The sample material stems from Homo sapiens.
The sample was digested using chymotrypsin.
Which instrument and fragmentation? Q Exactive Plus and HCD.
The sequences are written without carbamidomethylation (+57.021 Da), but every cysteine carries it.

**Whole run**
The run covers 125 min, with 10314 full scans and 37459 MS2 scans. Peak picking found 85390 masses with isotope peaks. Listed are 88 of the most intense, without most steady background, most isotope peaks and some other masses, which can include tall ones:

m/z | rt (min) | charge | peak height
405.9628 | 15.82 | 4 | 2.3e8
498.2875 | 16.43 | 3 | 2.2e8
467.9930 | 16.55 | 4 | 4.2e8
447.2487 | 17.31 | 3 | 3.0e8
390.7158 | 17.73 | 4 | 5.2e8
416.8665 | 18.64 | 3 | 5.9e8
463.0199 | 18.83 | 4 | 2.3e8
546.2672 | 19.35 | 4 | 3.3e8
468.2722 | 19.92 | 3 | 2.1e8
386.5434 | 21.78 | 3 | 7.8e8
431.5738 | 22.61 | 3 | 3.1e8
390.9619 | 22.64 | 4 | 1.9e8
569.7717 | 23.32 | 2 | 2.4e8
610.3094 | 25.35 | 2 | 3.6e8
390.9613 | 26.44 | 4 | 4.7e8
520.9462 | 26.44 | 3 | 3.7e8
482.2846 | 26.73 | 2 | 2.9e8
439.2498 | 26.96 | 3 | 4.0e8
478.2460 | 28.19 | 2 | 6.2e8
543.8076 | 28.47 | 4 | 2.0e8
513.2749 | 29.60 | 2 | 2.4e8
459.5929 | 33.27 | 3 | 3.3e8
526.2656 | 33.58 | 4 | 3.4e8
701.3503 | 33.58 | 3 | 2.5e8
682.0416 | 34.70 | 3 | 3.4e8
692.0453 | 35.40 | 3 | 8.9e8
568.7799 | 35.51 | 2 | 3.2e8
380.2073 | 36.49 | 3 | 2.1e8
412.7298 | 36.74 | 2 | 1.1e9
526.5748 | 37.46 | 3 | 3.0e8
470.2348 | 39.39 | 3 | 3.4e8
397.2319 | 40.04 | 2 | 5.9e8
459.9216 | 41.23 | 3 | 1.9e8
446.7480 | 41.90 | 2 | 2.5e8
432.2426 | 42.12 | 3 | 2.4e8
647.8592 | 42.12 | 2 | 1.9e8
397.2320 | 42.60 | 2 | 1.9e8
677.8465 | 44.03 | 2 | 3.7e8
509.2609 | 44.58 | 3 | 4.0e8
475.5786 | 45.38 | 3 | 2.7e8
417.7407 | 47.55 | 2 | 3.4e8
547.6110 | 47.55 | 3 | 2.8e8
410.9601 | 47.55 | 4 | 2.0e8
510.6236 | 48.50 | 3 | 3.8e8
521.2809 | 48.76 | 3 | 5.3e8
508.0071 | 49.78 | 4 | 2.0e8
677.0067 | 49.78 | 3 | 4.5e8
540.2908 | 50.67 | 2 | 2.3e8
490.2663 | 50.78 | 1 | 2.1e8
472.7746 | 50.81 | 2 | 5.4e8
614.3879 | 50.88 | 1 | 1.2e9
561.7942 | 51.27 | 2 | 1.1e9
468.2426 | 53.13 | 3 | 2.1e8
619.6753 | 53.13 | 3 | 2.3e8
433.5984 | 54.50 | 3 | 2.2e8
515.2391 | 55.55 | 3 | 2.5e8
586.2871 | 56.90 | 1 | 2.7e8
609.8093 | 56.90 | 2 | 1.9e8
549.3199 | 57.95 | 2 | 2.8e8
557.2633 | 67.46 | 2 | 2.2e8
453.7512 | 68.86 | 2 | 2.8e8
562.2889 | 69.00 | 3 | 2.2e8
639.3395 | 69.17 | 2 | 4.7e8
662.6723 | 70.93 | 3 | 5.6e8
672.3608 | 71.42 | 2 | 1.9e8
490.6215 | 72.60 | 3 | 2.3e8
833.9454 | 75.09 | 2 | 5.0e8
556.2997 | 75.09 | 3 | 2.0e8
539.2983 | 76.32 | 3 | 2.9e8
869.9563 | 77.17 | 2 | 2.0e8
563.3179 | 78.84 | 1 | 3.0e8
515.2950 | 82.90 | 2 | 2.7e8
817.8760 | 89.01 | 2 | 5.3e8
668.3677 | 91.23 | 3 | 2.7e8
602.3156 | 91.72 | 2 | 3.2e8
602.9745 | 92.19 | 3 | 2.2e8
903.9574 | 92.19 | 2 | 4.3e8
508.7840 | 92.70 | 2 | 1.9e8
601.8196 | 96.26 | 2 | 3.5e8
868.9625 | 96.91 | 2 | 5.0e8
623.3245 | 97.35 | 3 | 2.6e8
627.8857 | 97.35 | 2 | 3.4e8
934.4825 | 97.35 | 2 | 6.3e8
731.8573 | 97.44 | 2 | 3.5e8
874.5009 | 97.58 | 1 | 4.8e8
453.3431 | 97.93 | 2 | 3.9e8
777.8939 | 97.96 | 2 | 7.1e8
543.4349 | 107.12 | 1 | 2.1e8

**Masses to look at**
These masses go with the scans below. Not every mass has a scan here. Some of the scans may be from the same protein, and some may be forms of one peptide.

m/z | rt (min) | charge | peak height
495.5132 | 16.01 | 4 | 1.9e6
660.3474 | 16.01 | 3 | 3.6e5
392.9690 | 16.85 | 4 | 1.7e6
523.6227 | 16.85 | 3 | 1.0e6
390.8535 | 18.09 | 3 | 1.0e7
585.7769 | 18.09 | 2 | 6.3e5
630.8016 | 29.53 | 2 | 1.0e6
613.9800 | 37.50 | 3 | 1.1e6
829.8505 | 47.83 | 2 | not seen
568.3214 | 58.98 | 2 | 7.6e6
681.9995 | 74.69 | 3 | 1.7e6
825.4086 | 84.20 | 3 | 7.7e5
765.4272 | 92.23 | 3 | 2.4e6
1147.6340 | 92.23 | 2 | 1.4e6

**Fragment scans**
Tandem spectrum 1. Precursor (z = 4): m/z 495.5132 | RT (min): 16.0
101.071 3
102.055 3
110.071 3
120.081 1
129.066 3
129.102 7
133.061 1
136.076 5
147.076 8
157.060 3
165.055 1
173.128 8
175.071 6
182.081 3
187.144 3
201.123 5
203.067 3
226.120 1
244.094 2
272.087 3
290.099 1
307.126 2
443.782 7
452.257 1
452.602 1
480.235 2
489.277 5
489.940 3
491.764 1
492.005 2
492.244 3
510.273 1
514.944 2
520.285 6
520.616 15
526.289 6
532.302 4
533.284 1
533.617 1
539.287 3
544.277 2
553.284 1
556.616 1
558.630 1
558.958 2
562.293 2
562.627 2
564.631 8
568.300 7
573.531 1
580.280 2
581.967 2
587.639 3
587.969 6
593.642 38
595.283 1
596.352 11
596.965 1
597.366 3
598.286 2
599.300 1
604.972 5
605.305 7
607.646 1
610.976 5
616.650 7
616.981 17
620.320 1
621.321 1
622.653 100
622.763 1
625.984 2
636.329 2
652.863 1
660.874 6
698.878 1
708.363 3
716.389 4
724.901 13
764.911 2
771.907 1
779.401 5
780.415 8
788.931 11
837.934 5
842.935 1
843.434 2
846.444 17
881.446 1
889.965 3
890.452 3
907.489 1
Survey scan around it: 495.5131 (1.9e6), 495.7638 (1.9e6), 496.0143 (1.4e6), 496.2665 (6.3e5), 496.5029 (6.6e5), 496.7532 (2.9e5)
Match: ISSDQQEKRKAIREQY, probability 99%
Source protein: Intraflagellar transport protein 81 homolog (IFT81, Q8WYA0)
Fragment ions:
- 182.08: y_1
- 595.28: y_4
- 708.36: y_5
- 779.40: y_6
- 532.30: y_8²⁺
- 596.35: y_9²⁺
- 660.87: y_10²⁺
- 724.90: y_11²⁺
- 788.93: y_12²⁺
- 526.29: y_12³⁺
- 846.44: y_13²⁺
- 564.63: y_13³⁺
- 889.97: y_14²⁺
- 593.64: y_14³⁺
- 622.65: y_15³⁺
- 201.12: b_2
- 716.39: y_11-NH3²⁺
- 780.42: y_12-NH3²⁺
- 837.93: y_13-NH3²⁺
- 881.45: y_14-NH3²⁺
- 173.13: a_2
- 147.08: int. SS-CO
- 157.06: int. SS-H2O
- 175.07: int. SS
- 203.07: int. SD
- 244.09: int. DQ
- 272.09: int. SSD-H2O
- 290.10: int. SSD
- 101.07: Imm-Q
- 102.06: Imm-E
- 136.08: Imm-Y

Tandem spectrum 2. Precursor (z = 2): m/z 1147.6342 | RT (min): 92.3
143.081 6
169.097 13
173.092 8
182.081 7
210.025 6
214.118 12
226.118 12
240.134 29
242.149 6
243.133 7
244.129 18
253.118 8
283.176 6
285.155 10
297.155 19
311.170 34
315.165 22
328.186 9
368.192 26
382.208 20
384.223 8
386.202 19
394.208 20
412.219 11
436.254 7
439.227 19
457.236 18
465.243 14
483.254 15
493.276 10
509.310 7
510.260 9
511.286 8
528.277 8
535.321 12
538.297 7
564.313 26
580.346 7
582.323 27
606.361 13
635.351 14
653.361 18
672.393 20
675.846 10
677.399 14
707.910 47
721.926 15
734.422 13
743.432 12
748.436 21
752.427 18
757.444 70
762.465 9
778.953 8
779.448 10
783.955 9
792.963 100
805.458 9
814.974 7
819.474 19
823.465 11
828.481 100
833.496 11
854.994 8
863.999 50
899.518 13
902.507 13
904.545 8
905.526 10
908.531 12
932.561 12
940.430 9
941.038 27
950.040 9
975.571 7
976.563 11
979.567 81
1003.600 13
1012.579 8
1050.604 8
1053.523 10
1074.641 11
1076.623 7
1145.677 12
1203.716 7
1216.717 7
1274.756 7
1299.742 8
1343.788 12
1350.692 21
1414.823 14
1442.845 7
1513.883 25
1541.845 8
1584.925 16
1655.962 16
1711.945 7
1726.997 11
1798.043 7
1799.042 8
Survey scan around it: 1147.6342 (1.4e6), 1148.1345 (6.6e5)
Match: APAAATVAVARPAPVAVAAAATAAAY picked at isotope +1, probability 99%
Source protein: Zinc finger RNA-binding protein (ZFR, Q96KR1)
Fragment ions:
- 182.08: y_1
- 253.12: y_2
- 1541.85: y_17
- 1711.95: y_19
- 169.10: b_2
- 240.13: b_3
- 311.17: b_4
- 382.21: b_5
- 483.25: b_6
- 582.32: b_7
- 653.36: b_8
- 752.43: b_9
- 823.47: b_10
- 979.57: b_11
- 1076.62: b_12
- 1343.79: b_15
- 672.39: b_15²⁺
- 1414.82: b_16
- 707.91: b_16²⁺
- 1513.88: b_17
- 757.44: b_17²⁺
- 1584.93: b_18
- 792.96: b_18²⁺
- 1655.96: b_19
- 828.48: b_19²⁺
- 1727.00: b_20
- 864.00: b_20²⁺
- 1798.04: b_21
- 899.52: b_21²⁺
- 950.04: b_22²⁺
- 465.24: b_6-H2O
- 564.31: b_7-H2O
- 635.35: b_8-H2O
- 734.42: b_9-H2O
- 805.46: b_10-H2O
- 748.44: b_17-H2O²⁺
- 783.96: b_18-H2O²⁺
- 819.47: b_19-H2O²⁺
- 854.99: b_20-H2O²⁺
- 941.04: b_22-H2O²⁺
- 976.56: b_23-H2O²⁺
- 283.18: a_4
- 143.08: int. AA
- 173.09: int. AT
- 214.12: int. AAA
- 226.12: int. AAT-H2O
- 242.15: int. AVA
- 244.13: int. AAT
- 285.16: int. AAAA
- 315.17: int. AAAT
- 412.22: int. PAAAT
- 436.25: int. PAPVA
- 509.31: int. PVAVAA
- 511.29: int. PAAATV
- 535.32: int. PAPVAV
- 1799.04: b_21 isotope

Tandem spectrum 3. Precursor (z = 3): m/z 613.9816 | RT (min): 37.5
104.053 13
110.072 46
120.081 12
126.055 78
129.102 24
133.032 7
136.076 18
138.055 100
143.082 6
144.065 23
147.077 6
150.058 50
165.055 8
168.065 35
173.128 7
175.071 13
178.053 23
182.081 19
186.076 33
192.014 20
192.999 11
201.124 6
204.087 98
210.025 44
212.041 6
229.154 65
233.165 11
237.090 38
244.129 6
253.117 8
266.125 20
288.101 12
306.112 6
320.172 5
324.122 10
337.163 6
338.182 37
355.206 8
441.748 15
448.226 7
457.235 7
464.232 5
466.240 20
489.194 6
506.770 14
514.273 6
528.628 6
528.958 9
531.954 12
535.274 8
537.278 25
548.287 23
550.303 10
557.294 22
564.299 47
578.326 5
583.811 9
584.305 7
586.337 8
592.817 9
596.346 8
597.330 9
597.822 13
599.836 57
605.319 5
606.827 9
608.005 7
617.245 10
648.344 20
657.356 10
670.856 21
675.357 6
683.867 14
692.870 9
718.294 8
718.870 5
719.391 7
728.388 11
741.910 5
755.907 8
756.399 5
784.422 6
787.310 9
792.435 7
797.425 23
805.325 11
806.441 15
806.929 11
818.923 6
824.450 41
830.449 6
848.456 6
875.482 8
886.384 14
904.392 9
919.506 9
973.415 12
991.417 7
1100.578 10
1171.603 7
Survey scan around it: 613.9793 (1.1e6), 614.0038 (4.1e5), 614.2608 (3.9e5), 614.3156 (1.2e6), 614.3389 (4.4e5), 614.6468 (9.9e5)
Match: TVHQAPVAAHTVTAAY plus O-linked sugar of composition HexNAc1 (+203.079 Da), site not determined, probability 90%
Source protein: Zinc finger RNA-binding protein (ZFR, Q96KR1)
Fragment ions:
- 182.08: y_1
- 253.12: y_2
- 1100.58: y_11
- 1171.60: y_12
- 718.87: y_14²⁺
- 201.12: b_2
- 338.18: b_3
- 466.24: b_4
- 537.28: b_5
- 875.48: b_9
- 506.77: b_10²⁺
- 557.29: b_11²⁺
- 606.83: b_12²⁺
- 657.36: b_13²⁺
- 692.87: b_14²⁺
- 728.39: b_15²⁺
- 320.17: b_3-H2O
- 448.23: b_4-H2O
- 548.29: b_11-H2O²⁺
- 597.82: b_12-H2O²⁺
- 648.34: b_13-H2O²⁺
- 683.87: b_14-H2O²⁺
- 719.39: b_15-H2O²⁺
- 173.13: a_2
- 138.06: ox HexNAc fragment
- 144.07: ox HexNAc fragment
- 168.07: ox HexNAc-2H2O
- 186.08: ox HexNAc-H2O
- 204.09: ox HexNAc
- 818.92: Y0²⁺
- 244.13: int. TAA
- 337.16: int. HQA
- 110.07: Imm-H
- 136.08: Imm-Y

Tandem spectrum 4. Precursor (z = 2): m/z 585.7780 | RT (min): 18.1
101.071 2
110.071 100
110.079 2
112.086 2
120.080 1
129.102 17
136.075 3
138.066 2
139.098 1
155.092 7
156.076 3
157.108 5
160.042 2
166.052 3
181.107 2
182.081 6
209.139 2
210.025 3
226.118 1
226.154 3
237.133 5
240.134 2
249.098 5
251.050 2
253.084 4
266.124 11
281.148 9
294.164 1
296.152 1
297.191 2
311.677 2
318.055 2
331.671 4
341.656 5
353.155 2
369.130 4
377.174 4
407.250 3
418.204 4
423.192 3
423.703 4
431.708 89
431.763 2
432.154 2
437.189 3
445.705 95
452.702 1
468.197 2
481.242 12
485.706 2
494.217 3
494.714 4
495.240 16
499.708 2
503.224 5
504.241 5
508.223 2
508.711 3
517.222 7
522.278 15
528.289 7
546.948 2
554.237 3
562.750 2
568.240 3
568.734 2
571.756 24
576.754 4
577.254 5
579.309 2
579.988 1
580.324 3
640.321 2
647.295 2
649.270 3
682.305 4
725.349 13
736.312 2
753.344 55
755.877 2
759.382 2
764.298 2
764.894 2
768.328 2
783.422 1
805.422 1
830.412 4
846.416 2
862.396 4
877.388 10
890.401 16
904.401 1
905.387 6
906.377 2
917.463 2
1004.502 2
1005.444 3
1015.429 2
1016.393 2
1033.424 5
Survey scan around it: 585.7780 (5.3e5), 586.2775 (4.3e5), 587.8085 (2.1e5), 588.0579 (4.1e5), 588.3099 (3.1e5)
Match: RHIDCAHVY, probability 99%
Source protein: Aldo-keto reductase family 1 member B1 (AKR1B1, P15121)
Fragment ions:
- 182.08: y_1
- 281.15: y_2
- 418.20: y_3
- 649.27: y_5
- 764.30: y_6
- 877.39: y_7
- 294.16: b_2
- 407.25: b_3
- 522.28: b_4
- 682.31: b_5
- 341.66: b_5²⁺
- 753.34: b_6
- 377.17: b_6²⁺
- 890.40: b_7
- 445.71: b_7²⁺
- 495.24: b_8²⁺
- 736.31: b_6-NH3
- 437.19: b_7-NH3²⁺
- 725.35: a_6
- 577.25: parent-NH3²⁺
- 209.14: int. HV-CO
- 237.13: int. HV
- 369.13: int. CAH
- 468.20: int. CAHV
- 110.07: Imm-H
- 112.09: Imm-R-NH3
- 136.08: Imm-Y

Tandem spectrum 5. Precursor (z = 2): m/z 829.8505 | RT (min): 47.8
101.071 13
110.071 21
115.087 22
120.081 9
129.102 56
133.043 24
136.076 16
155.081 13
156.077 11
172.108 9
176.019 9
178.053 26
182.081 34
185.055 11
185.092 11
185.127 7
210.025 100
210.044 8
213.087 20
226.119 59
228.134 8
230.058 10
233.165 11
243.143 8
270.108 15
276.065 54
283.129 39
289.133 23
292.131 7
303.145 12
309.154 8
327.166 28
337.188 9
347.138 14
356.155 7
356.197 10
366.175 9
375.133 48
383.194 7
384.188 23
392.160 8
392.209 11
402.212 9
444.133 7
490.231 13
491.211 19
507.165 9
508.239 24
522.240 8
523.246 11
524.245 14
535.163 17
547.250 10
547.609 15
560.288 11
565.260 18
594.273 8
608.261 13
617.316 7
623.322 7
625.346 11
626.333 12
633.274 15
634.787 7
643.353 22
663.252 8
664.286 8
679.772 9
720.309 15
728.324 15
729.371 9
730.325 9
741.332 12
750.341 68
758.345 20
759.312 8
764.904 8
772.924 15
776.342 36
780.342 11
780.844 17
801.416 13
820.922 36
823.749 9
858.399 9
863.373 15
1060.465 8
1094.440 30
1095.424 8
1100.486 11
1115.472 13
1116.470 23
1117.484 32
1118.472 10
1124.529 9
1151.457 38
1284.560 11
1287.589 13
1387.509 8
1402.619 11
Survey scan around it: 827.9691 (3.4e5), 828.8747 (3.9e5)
Match: CDVCKISCAGPQTY, probability 99%
Source protein: Zinc finger RNA-binding protein (ZFR, Q96KR1)
Fragment ions:
- 182.08: y_1
- 283.13: y_2
- 508.24: y_4
- 565.26: y_5
- 1124.53: y_10
- 1284.56: y_11
- 276.07: b_2
- 375.13: b_3
- 535.16: b_4
- 663.25: b_5
- 776.34: b_6
- 863.37: b_7
- 1094.44: b_9
- 1151.46: b_10
- 490.23: y_4-H2O
- 491.21: y_4-NH3
- 547.25: y_5-H2O
- 759.31: b_6-NH3
- 133.04: a_1
- 347.14: a_3
- 507.17: a_4
- 226.12: int. AGP
- 309.15: int. PQT-H2O
- 327.17: int. PQT
- 384.19: int. GPQT
- 101.07: Imm-Q
- 136.08: Imm-Y

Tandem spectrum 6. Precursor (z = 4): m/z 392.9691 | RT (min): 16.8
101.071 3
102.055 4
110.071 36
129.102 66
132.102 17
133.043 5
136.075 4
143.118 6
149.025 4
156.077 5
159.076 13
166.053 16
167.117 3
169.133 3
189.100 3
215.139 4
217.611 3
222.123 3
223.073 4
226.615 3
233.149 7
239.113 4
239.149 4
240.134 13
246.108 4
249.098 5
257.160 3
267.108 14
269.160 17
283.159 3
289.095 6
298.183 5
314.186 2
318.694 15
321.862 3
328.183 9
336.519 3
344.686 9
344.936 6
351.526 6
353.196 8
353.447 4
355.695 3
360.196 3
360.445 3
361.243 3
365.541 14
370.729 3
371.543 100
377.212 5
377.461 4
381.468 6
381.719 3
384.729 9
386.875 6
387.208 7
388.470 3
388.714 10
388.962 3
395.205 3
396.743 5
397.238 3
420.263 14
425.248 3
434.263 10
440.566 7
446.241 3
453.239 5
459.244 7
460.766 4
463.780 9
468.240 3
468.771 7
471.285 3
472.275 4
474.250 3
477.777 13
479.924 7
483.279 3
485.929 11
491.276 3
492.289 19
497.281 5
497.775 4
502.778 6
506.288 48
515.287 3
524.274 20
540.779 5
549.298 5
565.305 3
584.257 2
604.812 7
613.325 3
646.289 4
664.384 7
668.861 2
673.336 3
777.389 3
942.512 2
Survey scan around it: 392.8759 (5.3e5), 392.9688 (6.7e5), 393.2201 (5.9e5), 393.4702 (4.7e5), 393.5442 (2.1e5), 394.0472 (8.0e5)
Match: HEKGLVKGACQKTL, probability 99%
Source protein: Aldo-keto reductase family 1 member B1 (AKR1B1, P15121)
Fragment ions:
- 132.10: y_1
- 233.15: y_2
- 361.24: y_3
- 777.39: y_7
- 453.24: y_8²⁺
- 502.78: y_9²⁺
- 267.11: b_2
- 395.21: b_3
- 226.62: b_4²⁺
- 565.31: b_5
- 283.16: b_5²⁺
- 664.38: b_6
- 396.74: b_7²⁺
- 425.25: b_8²⁺
- 460.77: b_9²⁺
- 540.78: b_10²⁺
- 604.81: b_11²⁺
- 668.86: b_12²⁺
- 446.24: b_12³⁺
- 479.92: b_13³⁺
- 215.14: y_2-H2O
- 471.29: y_4-H2O
- 472.28: y_4-NH3
- 249.10: b_2-H2O
- 189.10: b_3-H2O²⁺
- 217.61: b_4-H2O²⁺
- 239.11: a_2
- 388.47: parent-H2O⁴⁺
- 388.71: parent-NH3⁴⁺
- 257.16: int. KGA
- 289.10: int. GAC
- 101.07: Imm-Q
- 102.06: Imm-E
- 110.07: Imm-H
- 133.04: Imm-C(cam)
- 388.96: parent-NH3⁴⁺ isotope

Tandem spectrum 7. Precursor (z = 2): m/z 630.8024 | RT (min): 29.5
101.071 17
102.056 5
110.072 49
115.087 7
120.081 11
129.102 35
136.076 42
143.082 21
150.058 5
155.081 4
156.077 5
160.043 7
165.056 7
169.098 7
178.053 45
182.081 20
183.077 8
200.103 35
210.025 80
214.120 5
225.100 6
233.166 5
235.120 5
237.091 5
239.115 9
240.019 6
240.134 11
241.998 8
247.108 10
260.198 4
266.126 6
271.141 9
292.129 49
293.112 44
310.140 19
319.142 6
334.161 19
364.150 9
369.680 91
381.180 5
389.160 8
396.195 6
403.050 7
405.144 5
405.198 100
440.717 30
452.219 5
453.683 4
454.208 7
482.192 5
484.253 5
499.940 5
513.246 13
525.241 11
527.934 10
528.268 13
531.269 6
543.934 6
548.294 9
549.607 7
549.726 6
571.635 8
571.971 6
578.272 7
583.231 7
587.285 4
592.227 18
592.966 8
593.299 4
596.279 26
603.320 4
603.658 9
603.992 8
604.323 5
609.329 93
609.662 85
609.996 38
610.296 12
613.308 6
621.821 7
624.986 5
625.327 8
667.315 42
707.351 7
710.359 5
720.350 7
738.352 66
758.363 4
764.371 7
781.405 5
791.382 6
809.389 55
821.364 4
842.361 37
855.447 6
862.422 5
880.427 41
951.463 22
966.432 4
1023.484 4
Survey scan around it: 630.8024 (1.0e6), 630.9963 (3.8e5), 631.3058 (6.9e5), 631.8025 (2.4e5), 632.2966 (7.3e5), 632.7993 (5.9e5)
Match: THSGAAAAAAAAQY, probability 99%
Source protein: Zinc finger RNA-binding protein (ZFR, Q96KR1)
Fragment ions:
- 182.08: y_1
- 310.14: y_2
- 381.18: y_3
- 239.12: b_2
- 454.21: b_5
- 525.24: b_6
- 596.28: b_7
- 667.32: b_8
- 334.16: b_8²⁺
- 738.35: b_9
- 369.68: b_9²⁺
- 809.39: b_10
- 405.20: b_10²⁺
- 880.43: b_11
- 440.72: b_11²⁺
- 951.46: b_12
- 292.13: y_2-H2O
- 293.11: y_2-NH3
- 364.15: y_3-NH3
- 578.27: b_7-H2O
- 791.38: b_10-H2O
- 396.20: b_10-H2O²⁺
- 862.42: b_11-H2O
- 710.36: a_9
- 115.09: int. AA-CO
- 143.08: int. AA
- 200.10: int. AQ
- 214.12: int. AAA
- 225.10: int. HS
- 271.14: int. AAQ
- 101.07: Imm-Q
- 110.07: Imm-H
- 136.08: Imm-Y

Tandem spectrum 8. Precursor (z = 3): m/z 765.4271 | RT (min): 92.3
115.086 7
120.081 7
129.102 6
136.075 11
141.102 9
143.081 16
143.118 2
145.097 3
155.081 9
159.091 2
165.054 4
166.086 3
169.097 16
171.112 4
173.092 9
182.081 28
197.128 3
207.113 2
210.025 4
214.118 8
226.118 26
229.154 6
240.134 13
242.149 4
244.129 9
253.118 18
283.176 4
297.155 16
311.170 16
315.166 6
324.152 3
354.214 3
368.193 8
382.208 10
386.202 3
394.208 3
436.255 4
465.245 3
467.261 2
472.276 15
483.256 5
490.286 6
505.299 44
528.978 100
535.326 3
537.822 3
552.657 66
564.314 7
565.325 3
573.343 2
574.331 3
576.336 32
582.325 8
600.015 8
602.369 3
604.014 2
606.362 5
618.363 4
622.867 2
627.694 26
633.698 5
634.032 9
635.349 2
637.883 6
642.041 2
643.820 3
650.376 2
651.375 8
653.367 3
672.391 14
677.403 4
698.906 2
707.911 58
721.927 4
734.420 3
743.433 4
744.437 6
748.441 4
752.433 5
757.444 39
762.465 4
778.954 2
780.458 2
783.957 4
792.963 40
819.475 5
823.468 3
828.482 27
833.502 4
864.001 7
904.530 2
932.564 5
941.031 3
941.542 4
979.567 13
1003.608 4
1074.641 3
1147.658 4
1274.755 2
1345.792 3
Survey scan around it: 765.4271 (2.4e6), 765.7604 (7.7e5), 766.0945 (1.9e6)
Match: APAAATVAVARPAPVAVAAAATAAAY picked at isotope +1, probability 99%
Source protein: Zinc finger RNA-binding protein (ZFR, Q96KR1)
Fragment ions:
- 182.08: y_1
- 253.12: y_2
- 324.15: y_3
- 169.10: b_2
- 240.13: b_3
- 311.17: b_4
- 382.21: b_5
- 483.26: b_6
- 582.33: b_7
- 653.37: b_8
- 752.43: b_9
- 823.47: b_10
- 979.57: b_11
- 490.29: b_11²⁺
- 1147.66: b_13
- 574.33: b_13²⁺
- 672.39: b_15²⁺
- 707.91: b_16²⁺
- 757.44: b_17²⁺
- 792.96: b_18²⁺
- 828.48: b_19²⁺
- 864.00: b_20²⁺
- 465.25: b_6-H2O
- 564.31: b_7-H2O
- 635.35: b_8-H2O
- 734.42: b_9-H2O
- 565.33: b_13-H2O²⁺
- 698.91: b_16-H2O²⁺
- 748.44: b_17-H2O²⁺
- 783.96: b_18-H2O²⁺
- 819.48: b_19-H2O²⁺
- 941.03: b_22-H2O²⁺
- 141.10: a_2
- 283.18: a_4
- 354.21: a_5
- 115.09: int. AA-CO
- 143.08: int. AA
- 143.12: int. VA-CO
- 145.10: int. AT-CO
- 155.08: int. AT-H2O
- 171.11: int. VA
- 173.09: int. AT
- 197.13: int. PV
- 214.12: int. AAA
- 226.12: int. AAT-H2O
- 242.15: int. AVA
- 244.13: int. AAT
- 315.17: int. AAAT
- 436.26: int. PAPVA
- 535.33: int. PAPVAV
- 136.08: Imm-Y

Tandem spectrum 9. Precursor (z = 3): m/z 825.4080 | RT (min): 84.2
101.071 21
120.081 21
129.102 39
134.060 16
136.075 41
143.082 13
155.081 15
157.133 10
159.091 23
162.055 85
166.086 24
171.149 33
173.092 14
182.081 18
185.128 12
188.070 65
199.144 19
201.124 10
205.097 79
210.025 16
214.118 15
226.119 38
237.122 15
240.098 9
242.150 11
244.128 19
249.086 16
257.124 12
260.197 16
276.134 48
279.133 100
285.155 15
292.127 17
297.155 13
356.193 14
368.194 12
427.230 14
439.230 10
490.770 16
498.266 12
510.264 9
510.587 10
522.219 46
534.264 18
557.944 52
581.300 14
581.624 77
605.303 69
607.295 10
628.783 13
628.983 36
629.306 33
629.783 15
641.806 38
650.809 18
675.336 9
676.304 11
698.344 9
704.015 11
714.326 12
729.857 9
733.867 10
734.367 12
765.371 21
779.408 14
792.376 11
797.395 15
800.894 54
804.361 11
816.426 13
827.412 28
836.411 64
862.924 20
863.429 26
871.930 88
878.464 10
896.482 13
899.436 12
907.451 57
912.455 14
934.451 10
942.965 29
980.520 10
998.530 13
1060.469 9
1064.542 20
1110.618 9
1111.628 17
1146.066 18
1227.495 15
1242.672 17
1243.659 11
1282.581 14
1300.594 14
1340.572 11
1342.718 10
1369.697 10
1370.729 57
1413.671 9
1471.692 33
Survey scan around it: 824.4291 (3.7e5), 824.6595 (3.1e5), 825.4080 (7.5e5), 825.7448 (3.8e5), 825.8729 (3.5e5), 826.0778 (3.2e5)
Match: YQQQQQQQKQAAAAAAAAAATAAW, probability 99%
Source protein: Zinc finger RNA-binding protein (ZFR, Q96KR1)
Fragment ions:
- 205.10: y_1
- 276.13: y_2
- 292.13: b_2
- 676.30: b_5
- 804.36: b_6
- 1060.47: b_8
- 729.86: b_12²⁺
- 765.37: b_13²⁺
- 800.89: b_14²⁺
- 836.41: b_15²⁺
- 871.93: b_16²⁺
- 907.45: b_17²⁺
- 942.97: b_18²⁺
- 792.38: b_14-NH3²⁺
- 827.41: b_15-H2O²⁺
- 862.92: b_16-H2O²⁺
- 934.45: b_18-NH3²⁺
- 214.12: int. AAA
- 226.12: int. AAT-H2O
- 244.13: int. AAT
- 285.16: int. AAAA
- 101.07: Imm-Q
- 136.08: Imm-Y
- 159.09: Imm-W
- 863.43: b_16-H2O²⁺ isotope

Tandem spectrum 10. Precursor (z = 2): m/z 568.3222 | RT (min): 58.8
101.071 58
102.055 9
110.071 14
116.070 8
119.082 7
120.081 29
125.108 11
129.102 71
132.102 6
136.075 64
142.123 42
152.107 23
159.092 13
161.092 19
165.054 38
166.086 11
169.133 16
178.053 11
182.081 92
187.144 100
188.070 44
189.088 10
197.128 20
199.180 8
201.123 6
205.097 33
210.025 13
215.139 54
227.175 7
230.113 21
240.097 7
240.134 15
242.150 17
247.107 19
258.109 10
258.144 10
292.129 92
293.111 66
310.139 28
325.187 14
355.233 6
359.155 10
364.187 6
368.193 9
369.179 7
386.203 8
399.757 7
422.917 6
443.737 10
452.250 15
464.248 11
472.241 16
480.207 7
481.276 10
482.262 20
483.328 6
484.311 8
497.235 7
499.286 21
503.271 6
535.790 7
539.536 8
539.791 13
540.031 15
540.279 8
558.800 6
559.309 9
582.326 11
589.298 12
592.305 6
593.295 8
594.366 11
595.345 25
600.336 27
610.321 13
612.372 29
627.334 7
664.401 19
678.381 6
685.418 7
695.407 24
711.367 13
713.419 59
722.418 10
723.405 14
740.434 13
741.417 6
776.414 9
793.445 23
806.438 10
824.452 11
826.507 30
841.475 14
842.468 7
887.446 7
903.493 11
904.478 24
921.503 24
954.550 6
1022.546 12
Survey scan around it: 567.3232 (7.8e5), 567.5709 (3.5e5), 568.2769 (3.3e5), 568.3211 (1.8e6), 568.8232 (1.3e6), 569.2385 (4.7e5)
Match: LTQEKLIQY, probability 99%
Source protein: Aldo-keto reductase family 1 member B1 (AKR1B1, P15121) (or a close relative)
Fragment ions:
- 182.08: y_1
- 310.14: y_2
- 664.40: y_5
- 793.45: y_6
- 921.50: y_7
- 1022.55: y_8
- 215.14: b_2
- 472.24: b_4
- 600.34: b_5
- 713.42: b_6
- 826.51: b_7
- 292.13: y_2-H2O
- 293.11: y_2-NH3
- 776.41: y_6-NH3
- 903.49: y_7-H2O
- 904.48: y_7-NH3
- 452.25: y_7-H2O²⁺
- 503.27: y_8-NH3²⁺
- 197.13: b_2-H2O
- 325.19: b_3-H2O
- 582.33: b_5-H2O
- 695.41: b_6-H2O
- 187.14: a_2
- 355.23: int. LIQ
- 359.16: int. TQE
- 368.19: int. QEK-H2O
- 386.20: int. QEK
- 483.33: int. KLIQ
- 484.31: int. EKLI
- 499.29: int. QEKL
- 101.07: Imm-Q
- 102.06: Imm-E
- 136.08: Imm-Y

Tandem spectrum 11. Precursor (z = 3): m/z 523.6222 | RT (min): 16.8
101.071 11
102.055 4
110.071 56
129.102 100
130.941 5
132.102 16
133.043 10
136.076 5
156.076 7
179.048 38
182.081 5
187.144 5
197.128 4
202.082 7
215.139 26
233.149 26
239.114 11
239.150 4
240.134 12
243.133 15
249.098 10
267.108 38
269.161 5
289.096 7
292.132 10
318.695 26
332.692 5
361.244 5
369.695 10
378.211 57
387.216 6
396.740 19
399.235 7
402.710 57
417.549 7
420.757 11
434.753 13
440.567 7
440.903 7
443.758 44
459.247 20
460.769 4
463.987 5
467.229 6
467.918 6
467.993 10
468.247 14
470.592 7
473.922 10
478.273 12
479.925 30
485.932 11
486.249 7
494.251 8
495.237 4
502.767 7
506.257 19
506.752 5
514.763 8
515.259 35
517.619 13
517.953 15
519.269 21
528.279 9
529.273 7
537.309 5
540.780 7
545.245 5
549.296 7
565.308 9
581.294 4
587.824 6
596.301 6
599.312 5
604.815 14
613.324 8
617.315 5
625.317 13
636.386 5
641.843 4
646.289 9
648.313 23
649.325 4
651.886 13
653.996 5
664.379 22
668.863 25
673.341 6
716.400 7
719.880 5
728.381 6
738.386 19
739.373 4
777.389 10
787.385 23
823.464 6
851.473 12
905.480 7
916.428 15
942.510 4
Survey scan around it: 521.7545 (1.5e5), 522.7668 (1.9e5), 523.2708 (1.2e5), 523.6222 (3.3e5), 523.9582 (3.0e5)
Same neutral mass as scan 6, at another charge and at about the same time. Recurring here: that scan's b_9²⁺, b_10²⁺, b_11²⁺, b_12²⁺, y_1, y_2, y_3 and y_7.
Match: HEKGLVKGACQKTL, probability 99%
Source protein: Aldo-keto reductase family 1 member B1 (AKR1B1, P15121)
Fragment ions:
- 132.10: y_1
- 233.15: y_2
- 361.24: y_3
- 649.33: y_5
- 777.39: y_7
- 905.48: y_8
- 587.82: y_11²⁺
- 651.89: y_12²⁺
- 716.40: y_13²⁺
- 267.11: b_2
- 565.31: b_5
- 664.38: b_6
- 332.69: b_6²⁺
- 396.74: b_7²⁺
- 460.77: b_9²⁺
- 540.78: b_10²⁺
- 604.82: b_11²⁺
- 668.86: b_12²⁺
- 215.14: y_2-H2O
- 249.10: b_2-H2O
- 596.30: b_11-NH3²⁺
- 239.11: a_2
- 636.39: a_6
- 517.62: parent-H2O³⁺
- 517.95: parent-NH3³⁺
- 289.10: int. GAC
- 101.07: Imm-Q
- 102.06: Imm-E
- 110.07: Imm-H
- 133.04: Imm-C(cam)

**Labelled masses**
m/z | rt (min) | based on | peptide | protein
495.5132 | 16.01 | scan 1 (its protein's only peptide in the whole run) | ISSDQQEKRKAIREQY | IFT81 (rests on one peptide)
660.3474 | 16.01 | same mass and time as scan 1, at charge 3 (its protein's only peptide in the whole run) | ISSDQQEKRKAIREQY | IFT81 (rests on one peptide)
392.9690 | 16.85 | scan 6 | HEKGLVKGACQKTL | AKR1B1
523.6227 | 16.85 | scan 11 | HEKGLVKGACQKTL | AKR1B1
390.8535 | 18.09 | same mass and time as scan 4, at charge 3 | RHIDCAHVY | AKR1B1
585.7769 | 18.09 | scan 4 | RHIDCAHVY | AKR1B1
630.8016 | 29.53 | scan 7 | THSGAAAAAAAAQY | ZFR
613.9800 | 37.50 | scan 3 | TVHQAPVAAHTVTAAY with O-linked sugar of composition HexNAc1 (+203.079 Da); the site is not settled | ZFR
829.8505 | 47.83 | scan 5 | CDVCKISCAGPQTY | ZFR
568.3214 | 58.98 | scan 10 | LTQEKLIQY | AKR1B1 (or a close relative)
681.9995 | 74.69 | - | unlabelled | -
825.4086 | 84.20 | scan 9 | YQQQQQQQKQAAAAAAAAAATAAW | ZFR
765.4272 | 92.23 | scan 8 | APAAATVAVARPAPVAVAAAATAAAY picked at isotope +1 | ZFR
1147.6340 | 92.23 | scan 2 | APAAATVAVARPAPVAVAAAATAAAY picked at isotope +1 | ZFR

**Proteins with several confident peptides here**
- Scans 2, 3, 5, 7, 8 and 9: 5 peptides of Zinc finger RNA-binding protein (ZFR, Q96KR1). These scans cover residues 32-45, 65-106, 280-303 and 333-346 of its 1074 residues.
- Scans 4, 6, 10 and 11: 3 peptides of Aldo-keto reductase family 1 member B1 (AKR1B1, P15121). These scans cover residues 41-49, 84-97 and 191-199 of its 316 residues. 1 of the peptides could also come from a close relative.